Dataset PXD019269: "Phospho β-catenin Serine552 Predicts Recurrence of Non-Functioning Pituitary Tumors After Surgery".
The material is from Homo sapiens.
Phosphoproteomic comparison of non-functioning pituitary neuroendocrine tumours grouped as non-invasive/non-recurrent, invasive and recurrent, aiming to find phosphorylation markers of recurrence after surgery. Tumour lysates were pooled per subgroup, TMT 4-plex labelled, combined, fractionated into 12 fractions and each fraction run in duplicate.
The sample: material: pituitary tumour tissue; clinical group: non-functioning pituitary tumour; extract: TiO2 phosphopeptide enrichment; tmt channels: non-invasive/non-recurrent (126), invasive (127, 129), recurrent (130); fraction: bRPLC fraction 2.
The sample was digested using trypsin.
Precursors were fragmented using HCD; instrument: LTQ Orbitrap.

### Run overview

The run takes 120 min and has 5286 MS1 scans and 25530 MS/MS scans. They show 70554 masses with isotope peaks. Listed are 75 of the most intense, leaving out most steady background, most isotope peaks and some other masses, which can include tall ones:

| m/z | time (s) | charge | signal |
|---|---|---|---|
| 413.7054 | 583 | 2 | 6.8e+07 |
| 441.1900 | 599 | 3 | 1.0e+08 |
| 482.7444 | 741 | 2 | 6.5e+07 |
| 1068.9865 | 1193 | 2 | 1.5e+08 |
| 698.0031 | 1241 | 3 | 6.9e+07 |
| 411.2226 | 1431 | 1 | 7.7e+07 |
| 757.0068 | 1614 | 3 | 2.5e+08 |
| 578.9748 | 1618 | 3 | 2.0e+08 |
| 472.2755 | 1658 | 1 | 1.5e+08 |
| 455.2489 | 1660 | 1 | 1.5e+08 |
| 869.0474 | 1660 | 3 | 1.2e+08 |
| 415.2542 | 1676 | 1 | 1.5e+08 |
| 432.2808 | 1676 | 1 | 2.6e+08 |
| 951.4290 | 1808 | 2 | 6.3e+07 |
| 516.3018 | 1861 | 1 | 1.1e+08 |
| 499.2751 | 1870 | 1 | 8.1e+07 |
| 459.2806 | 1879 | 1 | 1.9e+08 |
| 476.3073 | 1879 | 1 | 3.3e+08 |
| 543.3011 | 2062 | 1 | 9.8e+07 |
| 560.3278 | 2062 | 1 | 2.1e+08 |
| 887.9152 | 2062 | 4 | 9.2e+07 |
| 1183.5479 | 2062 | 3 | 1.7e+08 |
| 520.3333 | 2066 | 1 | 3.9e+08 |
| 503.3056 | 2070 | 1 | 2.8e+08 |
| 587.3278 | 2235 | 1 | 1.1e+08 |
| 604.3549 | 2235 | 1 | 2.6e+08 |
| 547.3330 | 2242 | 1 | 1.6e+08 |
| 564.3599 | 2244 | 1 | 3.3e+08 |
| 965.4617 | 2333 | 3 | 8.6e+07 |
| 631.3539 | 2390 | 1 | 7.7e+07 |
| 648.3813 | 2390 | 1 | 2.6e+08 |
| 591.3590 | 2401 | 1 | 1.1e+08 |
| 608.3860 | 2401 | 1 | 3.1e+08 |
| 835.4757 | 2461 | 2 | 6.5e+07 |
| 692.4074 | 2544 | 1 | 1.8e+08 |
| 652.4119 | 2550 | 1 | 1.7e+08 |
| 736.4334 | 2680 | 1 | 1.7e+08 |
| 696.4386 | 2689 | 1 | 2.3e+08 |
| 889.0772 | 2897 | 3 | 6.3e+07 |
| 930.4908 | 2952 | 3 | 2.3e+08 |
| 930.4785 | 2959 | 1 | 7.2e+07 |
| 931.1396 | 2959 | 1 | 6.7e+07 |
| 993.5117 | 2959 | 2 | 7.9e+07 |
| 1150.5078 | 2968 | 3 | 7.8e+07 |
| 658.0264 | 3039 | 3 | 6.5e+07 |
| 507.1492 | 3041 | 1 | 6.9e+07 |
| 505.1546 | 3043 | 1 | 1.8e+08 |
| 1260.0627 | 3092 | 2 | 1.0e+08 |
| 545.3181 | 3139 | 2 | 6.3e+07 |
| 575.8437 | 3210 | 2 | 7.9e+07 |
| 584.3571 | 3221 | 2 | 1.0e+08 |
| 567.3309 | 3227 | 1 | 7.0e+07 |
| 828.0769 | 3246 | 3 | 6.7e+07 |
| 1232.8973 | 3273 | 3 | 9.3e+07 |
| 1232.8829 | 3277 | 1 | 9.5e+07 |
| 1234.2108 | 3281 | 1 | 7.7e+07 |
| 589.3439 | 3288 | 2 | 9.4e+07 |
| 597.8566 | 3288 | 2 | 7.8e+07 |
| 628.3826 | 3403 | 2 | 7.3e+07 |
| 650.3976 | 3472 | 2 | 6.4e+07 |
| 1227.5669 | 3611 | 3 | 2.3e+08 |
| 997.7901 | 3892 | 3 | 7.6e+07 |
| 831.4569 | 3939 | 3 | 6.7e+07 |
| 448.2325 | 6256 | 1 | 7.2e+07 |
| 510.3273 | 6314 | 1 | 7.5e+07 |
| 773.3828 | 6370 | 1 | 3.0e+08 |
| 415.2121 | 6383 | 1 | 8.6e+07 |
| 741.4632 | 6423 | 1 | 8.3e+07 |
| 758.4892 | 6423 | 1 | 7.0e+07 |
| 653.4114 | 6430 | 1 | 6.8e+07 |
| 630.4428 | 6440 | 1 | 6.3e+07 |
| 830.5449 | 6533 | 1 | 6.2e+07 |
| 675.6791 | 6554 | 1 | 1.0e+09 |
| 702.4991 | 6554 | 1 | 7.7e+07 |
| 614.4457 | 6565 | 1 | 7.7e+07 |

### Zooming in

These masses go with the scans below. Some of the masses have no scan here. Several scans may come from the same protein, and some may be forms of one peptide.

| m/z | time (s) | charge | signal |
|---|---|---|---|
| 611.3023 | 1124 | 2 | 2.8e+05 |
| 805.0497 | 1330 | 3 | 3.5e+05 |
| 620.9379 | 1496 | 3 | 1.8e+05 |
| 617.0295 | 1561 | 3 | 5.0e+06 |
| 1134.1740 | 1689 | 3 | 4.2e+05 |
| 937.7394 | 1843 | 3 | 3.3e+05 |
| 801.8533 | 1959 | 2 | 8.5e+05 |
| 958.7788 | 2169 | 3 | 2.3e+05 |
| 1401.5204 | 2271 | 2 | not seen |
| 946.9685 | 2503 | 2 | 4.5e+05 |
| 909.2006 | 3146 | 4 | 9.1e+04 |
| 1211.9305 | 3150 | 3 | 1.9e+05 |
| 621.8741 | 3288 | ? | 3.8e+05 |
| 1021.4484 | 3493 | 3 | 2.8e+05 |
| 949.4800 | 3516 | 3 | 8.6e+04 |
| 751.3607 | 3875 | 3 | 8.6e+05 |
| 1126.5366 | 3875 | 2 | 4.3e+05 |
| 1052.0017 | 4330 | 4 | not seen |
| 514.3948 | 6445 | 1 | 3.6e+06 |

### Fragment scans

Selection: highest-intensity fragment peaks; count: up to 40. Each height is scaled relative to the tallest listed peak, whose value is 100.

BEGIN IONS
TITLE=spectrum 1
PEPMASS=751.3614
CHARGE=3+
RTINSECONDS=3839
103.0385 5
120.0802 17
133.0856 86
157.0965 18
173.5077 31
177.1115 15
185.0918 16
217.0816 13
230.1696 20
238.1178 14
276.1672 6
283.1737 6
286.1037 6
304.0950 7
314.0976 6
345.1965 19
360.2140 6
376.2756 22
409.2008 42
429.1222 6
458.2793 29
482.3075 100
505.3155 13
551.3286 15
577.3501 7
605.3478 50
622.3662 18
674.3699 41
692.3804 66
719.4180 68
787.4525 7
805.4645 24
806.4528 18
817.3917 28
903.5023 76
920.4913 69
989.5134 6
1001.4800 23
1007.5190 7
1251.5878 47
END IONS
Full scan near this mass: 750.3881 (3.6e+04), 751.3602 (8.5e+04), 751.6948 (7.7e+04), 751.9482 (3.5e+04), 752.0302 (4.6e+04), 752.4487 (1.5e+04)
Candidate: [+229.1629]-DLFSLDSEDPSPAS[+79.9663]PPLR (99%)
Source protein: PAXIP1-associated glutamate-rich protein 1 (PAGR1, Q9BTK6)
Peaks accounted for:
120.0802 Imm-F
157.0965 int. PS-28
185.0918 int. PS
217.0816 int. SE
230.1696 tag ion
276.1672 y5-98^2
345.1965 b1
360.2140 y7-98^2
409.2008 y7^2
458.2793 b2
482.3075 y4
551.3286 y5-98
577.3501 a3
605.3478 b3
622.3662 y6-98
674.3699 b4-18
692.3804 b4
719.4180 y7-98
787.4525 b5-18
805.4645 b5
806.4528 y8-98
817.3917 y7
903.5023 y9-98
920.4913 b6
989.5134 b7-18
1001.4800 y9
1007.5190 b7
1251.5878 b9

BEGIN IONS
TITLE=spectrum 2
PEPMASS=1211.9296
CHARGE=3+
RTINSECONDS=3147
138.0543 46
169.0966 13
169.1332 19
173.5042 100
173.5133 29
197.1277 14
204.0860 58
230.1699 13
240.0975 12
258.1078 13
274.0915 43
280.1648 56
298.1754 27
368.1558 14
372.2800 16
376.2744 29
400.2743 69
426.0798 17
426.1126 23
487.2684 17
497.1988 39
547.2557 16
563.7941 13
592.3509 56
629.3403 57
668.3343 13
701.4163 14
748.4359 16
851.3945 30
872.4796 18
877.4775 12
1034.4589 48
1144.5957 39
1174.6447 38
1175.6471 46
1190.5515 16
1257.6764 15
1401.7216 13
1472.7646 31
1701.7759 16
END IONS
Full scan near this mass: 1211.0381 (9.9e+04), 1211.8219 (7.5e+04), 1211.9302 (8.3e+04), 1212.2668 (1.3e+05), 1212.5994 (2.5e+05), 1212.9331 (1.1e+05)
Candidate: [+229.1629]-GIPGFGNTGNISGAPVTYPSAGAQGVNNTASGNNSR (90%)
Source protein: ATP-dependent RNA helicase DDX42 (DDX42, Q86XP3)
Peaks accounted for:
230.1699 tag ion
280.1648 int. PVT-18
298.1754 int. PVT
372.2800 a2
400.2743 b2
547.2557 y5
701.4163 b5
851.3945 y18^2
872.4796 b7
1034.4589 y10
1144.5957 b10
1190.5515 y12
1257.6764 b11
1401.7216 b13
1472.7646 b14
1701.7759 y18

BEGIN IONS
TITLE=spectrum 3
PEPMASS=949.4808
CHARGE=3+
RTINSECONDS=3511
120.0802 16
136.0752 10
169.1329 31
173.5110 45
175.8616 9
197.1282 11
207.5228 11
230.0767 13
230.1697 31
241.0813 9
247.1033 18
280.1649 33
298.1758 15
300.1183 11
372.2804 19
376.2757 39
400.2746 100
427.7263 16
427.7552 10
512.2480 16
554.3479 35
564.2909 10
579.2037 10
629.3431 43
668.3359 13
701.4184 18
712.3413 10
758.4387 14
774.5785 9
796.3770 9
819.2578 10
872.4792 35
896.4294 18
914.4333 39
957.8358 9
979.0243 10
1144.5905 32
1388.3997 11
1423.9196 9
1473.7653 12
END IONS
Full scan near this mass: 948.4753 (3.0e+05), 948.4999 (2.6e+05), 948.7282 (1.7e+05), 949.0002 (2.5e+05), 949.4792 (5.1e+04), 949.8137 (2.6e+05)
Relative to scan 2, the neutral mass is about 787.35 Da lighter. Recurring here: scan 2's b2, b5, b7 and b10. Moved by the same mass: that scan's y18 to 914.4333 (y10 here).
Candidate: [+229.1629]-GIPGFGNTGNISGAPVTYPSAGAQGVNN (90%)
Source protein: ATP-dependent RNA helicase DDX42 (DDX42, Q86XP3)
Peaks accounted for:
120.0802 Imm-F
136.0752 Imm-Y
169.1329 int. PV-28
197.1282 int. PV
230.0767 y2-17
230.1697 tag ion
247.1033 y2
280.1649 int. PVT-18
298.1758 int. PVT
372.2804 a2
400.2746 b2
512.2480 int. PSAGAQ
554.3479 b4
701.4184 b5
758.4387 b6
872.4792 b7
896.4294 y10-18
914.4333 y10
1144.5905 b10

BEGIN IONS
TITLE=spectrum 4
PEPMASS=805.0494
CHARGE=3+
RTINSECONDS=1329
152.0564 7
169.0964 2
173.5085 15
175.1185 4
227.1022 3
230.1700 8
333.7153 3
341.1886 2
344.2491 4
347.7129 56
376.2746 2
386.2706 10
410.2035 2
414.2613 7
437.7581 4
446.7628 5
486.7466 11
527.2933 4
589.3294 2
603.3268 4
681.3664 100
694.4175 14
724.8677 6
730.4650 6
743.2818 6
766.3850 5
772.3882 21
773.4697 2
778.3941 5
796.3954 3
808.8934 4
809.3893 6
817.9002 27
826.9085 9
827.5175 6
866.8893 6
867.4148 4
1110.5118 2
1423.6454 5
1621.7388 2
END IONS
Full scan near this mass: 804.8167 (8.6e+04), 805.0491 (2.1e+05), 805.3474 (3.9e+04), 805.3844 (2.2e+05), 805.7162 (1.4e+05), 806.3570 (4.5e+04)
Candidate: [+229.1629]-RPQT[+79.9663]PTPSEQDADPGPASPR (90%)
Source protein: Zinc finger and SCAN domain-containing protein 1 (ZSCAN1, Q8NBB4)
Peaks accounted for:
169.0964 int. PA
175.1185 y1
230.1700 tag ion
341.1886 y7^2
347.7129 b4-98^2
386.2706 b1
410.2035 int. PGPAS
446.7628 b6-98^2
486.7466 b6-18^2
527.2933 y5
603.3268 b9-98^2
681.3664 y7
694.4175 b4-98
724.8677 b11-98^2
772.3882 p-98^3
778.3941 y8-18
796.3954 y8
817.9002 b13-98^2
866.8893 b13^2
1110.5118 y11
1423.6454 y14
1621.7388 y16

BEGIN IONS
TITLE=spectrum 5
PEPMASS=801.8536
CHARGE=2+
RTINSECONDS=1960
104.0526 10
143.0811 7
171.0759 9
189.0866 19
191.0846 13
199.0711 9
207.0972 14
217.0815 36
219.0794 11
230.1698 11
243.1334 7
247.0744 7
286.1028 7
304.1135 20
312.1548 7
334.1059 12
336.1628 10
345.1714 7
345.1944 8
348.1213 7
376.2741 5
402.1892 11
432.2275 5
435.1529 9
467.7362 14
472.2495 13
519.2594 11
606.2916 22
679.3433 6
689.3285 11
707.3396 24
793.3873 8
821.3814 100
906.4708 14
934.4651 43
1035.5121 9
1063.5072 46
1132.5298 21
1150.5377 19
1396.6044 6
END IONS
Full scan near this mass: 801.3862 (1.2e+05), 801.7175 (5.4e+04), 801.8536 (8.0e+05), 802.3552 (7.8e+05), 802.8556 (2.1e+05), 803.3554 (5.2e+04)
Candidate: [+229.1629]-DSSSTNLESMDTS (99%)
Source protein: Cullin-associated NEDD8-dissociated protein 1 (CAND1, Q86VP6)
Peaks accounted for:
104.0526 Imm-M
189.0866 y2-18
191.0846 int. SM-28
199.0711 int. ES-18
207.0972 y2
217.0815 int. ES
219.0794 int. SM
230.1698 tag ion
243.1334 int. LE
247.0744 int. MD
304.1135 y3-18
334.1059 int. SMD
345.1944 b1
348.1213 int. ESM
432.2275 b2
435.1529 y4-18
519.2594 b3
606.2916 b4
679.3433 a5
689.3285 b5-18
707.3396 b5
793.3873 a6
821.3814 b6
906.4708 a7
934.4651 b7
1035.5121 a8
1063.5072 b8
1132.5298 b9-18
1150.5377 b9
1396.6044 b11

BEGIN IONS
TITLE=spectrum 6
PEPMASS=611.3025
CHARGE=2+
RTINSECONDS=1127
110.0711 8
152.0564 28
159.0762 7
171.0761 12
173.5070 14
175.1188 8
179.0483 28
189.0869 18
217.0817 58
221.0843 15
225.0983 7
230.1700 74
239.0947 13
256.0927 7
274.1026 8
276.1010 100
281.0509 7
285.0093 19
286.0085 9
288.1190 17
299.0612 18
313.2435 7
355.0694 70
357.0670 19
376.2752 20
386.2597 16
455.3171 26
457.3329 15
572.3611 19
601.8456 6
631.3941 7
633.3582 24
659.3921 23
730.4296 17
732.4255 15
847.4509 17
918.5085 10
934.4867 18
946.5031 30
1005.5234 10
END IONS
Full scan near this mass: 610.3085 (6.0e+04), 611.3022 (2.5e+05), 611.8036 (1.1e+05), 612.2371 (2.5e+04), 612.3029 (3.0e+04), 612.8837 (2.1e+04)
Candidate: TDASDVK[+229.1629]PC[+57.0215] (99%)
Source protein: Beta-2-glycoprotein 1 (APOH, P02749)
Peaks accounted for:
179.0483 y1
189.0869 a2
217.0817 b2
230.1700 tag ion
256.0927 int. DAS-18
274.1026 int. DAS
276.1010 y2
288.1190 b3
572.3611 int. DVK[+229.1629]
633.3582 y3
659.3921 int. SDVK[+229.1629]
732.4255 y4
847.4509 y5
918.5085 a7
934.4867 y6
946.5031 b7
1005.5234 y7

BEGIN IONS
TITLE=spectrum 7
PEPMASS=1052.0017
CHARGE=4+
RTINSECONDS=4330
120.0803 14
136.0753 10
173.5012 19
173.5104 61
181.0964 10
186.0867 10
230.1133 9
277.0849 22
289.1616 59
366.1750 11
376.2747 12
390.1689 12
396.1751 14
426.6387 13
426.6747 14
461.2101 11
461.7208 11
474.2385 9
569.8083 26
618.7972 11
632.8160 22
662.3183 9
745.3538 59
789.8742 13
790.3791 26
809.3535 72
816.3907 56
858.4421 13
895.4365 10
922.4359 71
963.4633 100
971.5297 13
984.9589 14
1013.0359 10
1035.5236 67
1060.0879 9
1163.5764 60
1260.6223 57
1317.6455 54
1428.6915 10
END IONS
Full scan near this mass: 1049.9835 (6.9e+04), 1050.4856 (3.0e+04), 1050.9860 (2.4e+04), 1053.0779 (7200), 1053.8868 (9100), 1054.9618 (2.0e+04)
Candidate: [+229.1629]-EDSTM[+15.9949]ILQTGQEIM[+15.9949]ELDTSGFATQGPTVFAGNIGDNR (90%)
Source protein: Cleavage and polyadenylation specificity factor subunit 1 (CPSF1, Q10570)
Peaks accounted for:
120.0803 Imm-F
186.0867 int. GQ
230.1133 int. QT
277.0849 int. M[+15.9949]E
289.1616 y2
390.1689 int. EIM[+15.9949]
461.2101 y4
474.2385 b2
662.3183 b4
745.3538 y7
809.3535 b5
816.3907 y8
858.4421 b6-64
922.4359 b6
963.4633 y9
1035.5236 b7
1163.5764 b8
1260.6223 y12
1317.6455 y13
1428.6915 y14-17

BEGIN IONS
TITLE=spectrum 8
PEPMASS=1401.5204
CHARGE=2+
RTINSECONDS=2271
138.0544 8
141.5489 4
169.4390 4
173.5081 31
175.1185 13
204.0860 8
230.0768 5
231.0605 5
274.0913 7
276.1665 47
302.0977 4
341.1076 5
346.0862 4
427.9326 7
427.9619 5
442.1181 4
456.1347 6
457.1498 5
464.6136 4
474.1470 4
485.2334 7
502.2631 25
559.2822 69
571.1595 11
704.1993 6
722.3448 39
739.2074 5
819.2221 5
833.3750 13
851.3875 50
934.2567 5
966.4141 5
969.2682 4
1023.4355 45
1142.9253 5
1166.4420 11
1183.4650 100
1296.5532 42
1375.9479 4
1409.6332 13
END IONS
Candidate: DDDGGEDDDANC[+57.0215]NLIC[+57.0215]GDEYGPETR (99%)
Source protein: ATP-dependent RNA helicase A (DHX9, Q08211)
Peaks accounted for:
175.1185 y1
230.0768 int. DGG
231.0605 b2
276.1665 y2
302.0977 int. GED
346.0862 b3
442.1181 b5-18
485.2334 y4-17
502.2631 y4
559.2822 y5
571.1595 b6-18
704.1993 b7
722.3448 y6
819.2221 b8
833.3750 y7-18
851.3875 y7
934.2567 b9
966.4141 y8
1023.4355 y9
1166.4420 y10-17
1183.4650 y10
1296.5532 y11
1409.6332 y12

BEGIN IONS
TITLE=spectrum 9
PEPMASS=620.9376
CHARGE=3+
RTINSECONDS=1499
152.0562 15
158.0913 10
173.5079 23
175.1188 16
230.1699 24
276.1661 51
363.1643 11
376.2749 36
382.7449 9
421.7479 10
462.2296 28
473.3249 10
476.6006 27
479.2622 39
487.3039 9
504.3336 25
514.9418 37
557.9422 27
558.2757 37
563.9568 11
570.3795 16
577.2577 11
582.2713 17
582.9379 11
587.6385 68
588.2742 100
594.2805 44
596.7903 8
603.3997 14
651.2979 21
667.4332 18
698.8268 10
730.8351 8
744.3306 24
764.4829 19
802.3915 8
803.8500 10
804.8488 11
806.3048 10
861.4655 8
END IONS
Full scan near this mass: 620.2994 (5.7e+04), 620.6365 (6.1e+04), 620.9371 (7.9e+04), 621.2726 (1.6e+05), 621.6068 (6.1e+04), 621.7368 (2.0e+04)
Candidate: [+229.1629]-EVLRDDC[+57.0215]S[+79.9663]DGETR (99%)
Source protein: Isoform 3 of Zinc finger protein 655 (ZNF655, Q8N720-3)
Peaks accounted for:
158.0913 y1-17
175.1188 y1
230.1699 tag ion
276.1661 y2
421.7479 b5^2
462.2296 y4
479.2622 b6^2
577.2577 y5
588.2742 p-98^3
651.2979 b9-98^2
744.3306 b11-98^2
806.3048 y7-98

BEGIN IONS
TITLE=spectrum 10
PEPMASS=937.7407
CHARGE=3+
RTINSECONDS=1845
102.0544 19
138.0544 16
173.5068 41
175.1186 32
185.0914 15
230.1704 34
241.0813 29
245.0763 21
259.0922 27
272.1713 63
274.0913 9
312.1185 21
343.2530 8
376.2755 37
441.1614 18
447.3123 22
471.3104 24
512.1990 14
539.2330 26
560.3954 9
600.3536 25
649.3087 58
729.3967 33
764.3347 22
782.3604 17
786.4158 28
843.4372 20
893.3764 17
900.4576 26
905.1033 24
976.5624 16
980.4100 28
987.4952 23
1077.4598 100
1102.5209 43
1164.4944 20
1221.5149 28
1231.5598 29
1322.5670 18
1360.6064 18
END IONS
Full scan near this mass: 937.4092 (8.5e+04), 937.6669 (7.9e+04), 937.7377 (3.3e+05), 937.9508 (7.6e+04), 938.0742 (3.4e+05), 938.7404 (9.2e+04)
Candidate: [+229.1629]-LQEEGGGSDEEETGSPSEDGMQSAR (99%)
Source protein: Periodic tryptophan protein 1 homolog (PWP1, Q13610)
Peaks accounted for:
102.0544 Imm-E
175.1186 y1
185.0914 int. SP
230.1704 tag ion
241.0813 int. EE-18
245.0763 int. DE
259.0922 int. EE
343.2530 b1
471.3104 b2
539.2330 y10^2
600.3536 b3
649.3087 y6
729.3967 b4
764.3347 y7
786.4158 b5
843.4372 b6
893.3764 y8
900.4576 b7
980.4100 y9
987.4952 b8
1077.4598 y10
1102.5209 b9
1164.4944 y11
1221.5149 y12
1231.5598 b10
1322.5670 y13
1360.6064 b11

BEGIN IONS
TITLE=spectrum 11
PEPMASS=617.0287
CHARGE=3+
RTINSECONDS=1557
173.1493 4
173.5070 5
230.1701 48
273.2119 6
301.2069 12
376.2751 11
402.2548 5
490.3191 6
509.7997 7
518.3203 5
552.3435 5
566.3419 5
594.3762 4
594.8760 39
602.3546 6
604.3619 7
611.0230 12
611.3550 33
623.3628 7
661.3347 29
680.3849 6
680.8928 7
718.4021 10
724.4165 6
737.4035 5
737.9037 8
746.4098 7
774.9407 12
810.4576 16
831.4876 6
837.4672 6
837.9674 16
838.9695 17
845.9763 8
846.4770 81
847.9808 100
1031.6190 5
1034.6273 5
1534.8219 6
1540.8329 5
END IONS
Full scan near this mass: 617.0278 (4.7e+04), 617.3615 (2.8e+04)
Candidate: [+229.1629]-ATSGDK[+229.1629]LNNNK[+229.1629] (99%)
Source protein: Disintegrin and metalloproteinase domain-containing protein 10 (ADAM10, O14672)
Peaks accounted for:
230.1701 tag ion
273.2119 a1
301.2069 b1
376.2751 y1
402.2548 b2
490.3191 y2
509.7997 b6^2
566.3419 b7^2
594.8760 y6^2
604.3619 y3
611.0230 p-18^3
611.3550 p-17^3
623.3628 b8^2
661.3347 b5
680.3849 b9^2
680.8928 b9^2 M+1
718.4021 y4
724.4165 y9^2
737.4035 b10^2
737.9037 b10^2 M+1
774.9407 y10^2
831.4876 y5

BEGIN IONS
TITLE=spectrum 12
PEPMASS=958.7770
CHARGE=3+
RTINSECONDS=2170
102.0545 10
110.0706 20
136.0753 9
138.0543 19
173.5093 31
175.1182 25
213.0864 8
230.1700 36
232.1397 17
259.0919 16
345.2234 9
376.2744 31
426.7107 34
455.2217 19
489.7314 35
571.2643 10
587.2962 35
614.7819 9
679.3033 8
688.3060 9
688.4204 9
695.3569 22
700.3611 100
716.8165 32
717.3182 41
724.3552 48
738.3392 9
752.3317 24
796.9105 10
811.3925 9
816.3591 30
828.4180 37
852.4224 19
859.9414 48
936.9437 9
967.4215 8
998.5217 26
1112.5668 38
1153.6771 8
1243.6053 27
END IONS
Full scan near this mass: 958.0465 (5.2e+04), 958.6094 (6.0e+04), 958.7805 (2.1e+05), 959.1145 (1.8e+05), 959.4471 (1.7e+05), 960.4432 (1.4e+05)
Candidate: [+229.1629]-DNQHQGSYSEGAQMNGIQPEEIGR (99%)
Source protein: General vesicular transport factor p115 (USO1, O60763)
Peaks accounted for:
102.0545 Imm-E
110.0706 Imm-H
136.0753 Imm-Y
175.1182 y1
230.1700 tag ion
232.1397 y2
259.0919 int. EE
345.2234 y3
426.7107 b5^2
455.2217 b6^2
489.7314 b7-18^2
571.2643 b8-18^2
587.2962 b3
614.7819 b9-18^2
679.3033 b10-18^2
688.3060 b10^2
700.3611 y6
716.8165 b11^2
717.3182 b11^2 M+1
724.3552 b4
752.3317 b12^2
811.3925 y7-17
816.3591 b13^2
828.4180 y7
967.4215 b16^2
998.5217 y9
1112.5668 y10
1243.6053 y11

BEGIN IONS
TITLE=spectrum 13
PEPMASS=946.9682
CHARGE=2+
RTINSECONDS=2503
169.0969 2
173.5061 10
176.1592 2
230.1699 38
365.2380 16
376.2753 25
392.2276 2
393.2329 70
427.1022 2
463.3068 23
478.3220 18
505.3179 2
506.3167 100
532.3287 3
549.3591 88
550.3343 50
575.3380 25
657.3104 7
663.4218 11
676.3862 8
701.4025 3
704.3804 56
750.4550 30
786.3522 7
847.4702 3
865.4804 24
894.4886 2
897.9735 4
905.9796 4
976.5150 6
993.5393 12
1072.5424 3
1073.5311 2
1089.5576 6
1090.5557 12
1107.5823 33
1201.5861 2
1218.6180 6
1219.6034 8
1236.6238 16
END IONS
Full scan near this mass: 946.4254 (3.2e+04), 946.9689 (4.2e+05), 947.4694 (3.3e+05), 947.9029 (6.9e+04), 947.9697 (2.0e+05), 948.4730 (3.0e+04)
Candidate: [+229.1629]-YIC[+47.9847]ENQDSISSK[+229.1629] (90%)
Source protein: Albumin (ALB, P02768)
Peaks accounted for:
230.1699 tag ion
365.2380 a1
376.2753 y1
393.2329 b1
463.3068 y2
478.3220 a2
506.3167 b2
532.3287 y3-18
550.3343 y3
657.3104 b3
663.4218 y4
750.4550 y5
786.3522 b4
847.4702 y6-18
865.4804 y6
976.5150 y7-17
993.5393 y7
1090.5557 y8-17
1107.5823 y8
1218.6180 y9-18
1219.6034 y9-17
1236.6238 y9

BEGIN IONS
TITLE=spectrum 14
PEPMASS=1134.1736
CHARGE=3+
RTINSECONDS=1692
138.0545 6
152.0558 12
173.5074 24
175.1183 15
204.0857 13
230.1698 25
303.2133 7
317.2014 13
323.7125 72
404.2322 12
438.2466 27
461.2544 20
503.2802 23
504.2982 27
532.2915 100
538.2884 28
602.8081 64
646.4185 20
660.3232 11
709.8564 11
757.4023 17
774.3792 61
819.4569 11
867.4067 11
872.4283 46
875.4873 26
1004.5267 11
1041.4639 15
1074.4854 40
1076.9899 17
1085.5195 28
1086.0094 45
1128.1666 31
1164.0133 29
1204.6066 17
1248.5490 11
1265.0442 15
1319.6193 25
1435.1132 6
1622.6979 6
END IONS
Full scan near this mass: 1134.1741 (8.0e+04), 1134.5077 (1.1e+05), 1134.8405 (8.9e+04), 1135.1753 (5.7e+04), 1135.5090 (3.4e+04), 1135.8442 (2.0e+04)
Candidate: [+229.1629]-SSGAPQDSDSSATC[+57.0215]SADEVDEAEGGDK[+229.1629]NR (99%)
Source protein: Nuclear receptor corepressor 2 (NCOR2, Q9Y618)
Peaks accounted for:
175.1183 y1
230.1698 tag ion
317.2014 b1
323.7125 y3^2
404.2322 b2
438.2466 y6^2
461.2544 b3
504.2982 a4
532.2915 b4
538.2884 y8^2
602.8081 y9^2
646.4185 y3
660.3232 y10^2
709.8564 y11^2
757.4023 b6
774.3792 y12^2
867.4067 y14^2
872.4283 b7
875.4873 y6
1004.5267 y7
1041.4639 y17^2
1074.4854 b9
1076.9899 y18^2
1128.1666 p-18^3
1164.0133 y20^2
1204.6066 y9
1248.5490 b11
1265.0442 y22^2
1435.1132 y25^2

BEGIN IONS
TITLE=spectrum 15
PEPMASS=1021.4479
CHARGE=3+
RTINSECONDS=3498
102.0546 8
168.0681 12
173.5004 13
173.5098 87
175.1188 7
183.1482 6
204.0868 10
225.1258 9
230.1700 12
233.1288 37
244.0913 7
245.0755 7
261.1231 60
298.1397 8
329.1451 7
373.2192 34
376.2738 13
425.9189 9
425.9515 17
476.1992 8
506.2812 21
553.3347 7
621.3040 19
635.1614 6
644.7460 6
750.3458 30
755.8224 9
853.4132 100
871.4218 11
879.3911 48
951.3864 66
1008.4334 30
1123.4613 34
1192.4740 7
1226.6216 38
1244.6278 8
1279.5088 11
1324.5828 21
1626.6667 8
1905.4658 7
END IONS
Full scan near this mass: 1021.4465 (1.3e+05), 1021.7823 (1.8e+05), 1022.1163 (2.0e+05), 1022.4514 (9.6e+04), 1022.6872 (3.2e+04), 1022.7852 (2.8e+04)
Candidate: [+229.1629]-FEDEEEDSSNVDLPYIPAENS[+79.9663]PTR (90%)
Source protein: ATP-dependent RNA helicase DDX42 (DDX42, Q86XP3)
Peaks accounted for:
102.0546 Imm-E
175.1188 y1
230.1700 tag ion
233.1288 int. PY-28
244.0913 int. EN
245.0755 int. ED
261.1231 int. PY
298.1397 int. PAE
329.1451 int. NVD
373.2192 y3
476.1992 y8^2
506.2812 b2
621.3040 b3
750.3458 b4
853.4132 y8-98
879.3911 b5
951.3864 y8
1008.4334 b6
1123.4613 b7
1192.4740 b8-18
1226.6216 y11-98
1279.5088 b9-18
1324.5828 y11

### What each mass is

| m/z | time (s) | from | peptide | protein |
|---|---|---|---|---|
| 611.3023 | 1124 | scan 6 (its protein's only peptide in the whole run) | TDASDVK[+229.1629]PC[+57.0215] | APOH (rests on one peptide) |
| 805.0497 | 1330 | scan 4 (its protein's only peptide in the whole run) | [+229.1629]-RPQT[+79.9663]PTPSEQDADPGPASPR | ZSCAN1 (rests on one peptide) |
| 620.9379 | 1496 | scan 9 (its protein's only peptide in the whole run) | [+229.1629]-EVLRDDC[+57.0215]S[+79.9663]DGETR | ZNF655 (rests on one peptide) |
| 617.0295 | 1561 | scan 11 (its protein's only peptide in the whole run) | [+229.1629]-ATSGDK[+229.1629]LNNNK[+229.1629] | ADAM10 (rests on one peptide) |
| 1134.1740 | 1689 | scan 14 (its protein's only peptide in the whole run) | [+229.1629]-SSGAPQDSDSSATC[+57.0215]SADEVDEAEGGDK[+229.1629]NR | NCOR2 (rests on one peptide) |
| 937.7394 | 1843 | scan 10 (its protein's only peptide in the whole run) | [+229.1629]-LQEEGGGSDEEETGSPSEDGMQSAR | PWP1 (rests on one peptide) |
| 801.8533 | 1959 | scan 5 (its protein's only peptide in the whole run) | [+229.1629]-DSSSTNLESMDTS | CAND1 (rests on one peptide) |
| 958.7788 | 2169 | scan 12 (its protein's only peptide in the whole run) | [+229.1629]-DNQHQGSYSEGAQMNGIQPEEIGR | USO1 (rests on one peptide) |
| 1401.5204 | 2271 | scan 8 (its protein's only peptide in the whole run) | DDDGGEDDDANC[+57.0215]NLIC[+57.0215]GDEYGPETR | DHX9 (rests on one peptide) |
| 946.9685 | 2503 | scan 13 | [+229.1629]-YIC[+47.9847]ENQDSISSK[+229.1629] | ALB |
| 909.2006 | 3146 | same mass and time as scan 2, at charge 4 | [+229.1629]-GIPGFGNTGNISGAPVTYPSAGAQGVNNTASGNNSR | DDX42 |
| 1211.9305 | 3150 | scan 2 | [+229.1629]-GIPGFGNTGNISGAPVTYPSAGAQGVNNTASGNNSR | DDX42 |
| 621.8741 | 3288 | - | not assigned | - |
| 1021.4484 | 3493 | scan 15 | [+229.1629]-FEDEEEDSSNVDLPYIPAENS[+79.9663]PTR | DDX42 |
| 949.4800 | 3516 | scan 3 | [+229.1629]-GIPGFGNTGNISGAPVTYPSAGAQGVNN | DDX42 |
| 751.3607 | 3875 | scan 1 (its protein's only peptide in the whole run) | [+229.1629]-DLFSLDSEDPSPAS[+79.9663]PPLR | PAGR1 (rests on one peptide) |
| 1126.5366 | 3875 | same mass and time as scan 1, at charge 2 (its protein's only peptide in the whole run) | [+229.1629]-DLFSLDSEDPSPAS[+79.9663]PPLR | PAGR1 (rests on one peptide) |
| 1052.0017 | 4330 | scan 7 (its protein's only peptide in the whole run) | [+229.1629]-EDSTM[+15.9949]ILQTGQEIM[+15.9949]ELDTSGFATQGPTVFAGNIGDNR | CPSF1 (rests on one peptide) |
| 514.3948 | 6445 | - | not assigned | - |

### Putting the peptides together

- Scans 2, 3 and 15: 3 peptides of ATP-dependent RNA helicase DDX42 (DDX42, Q86XP3). These scans cover residues 76-99 and 762-797 of its 938 residues.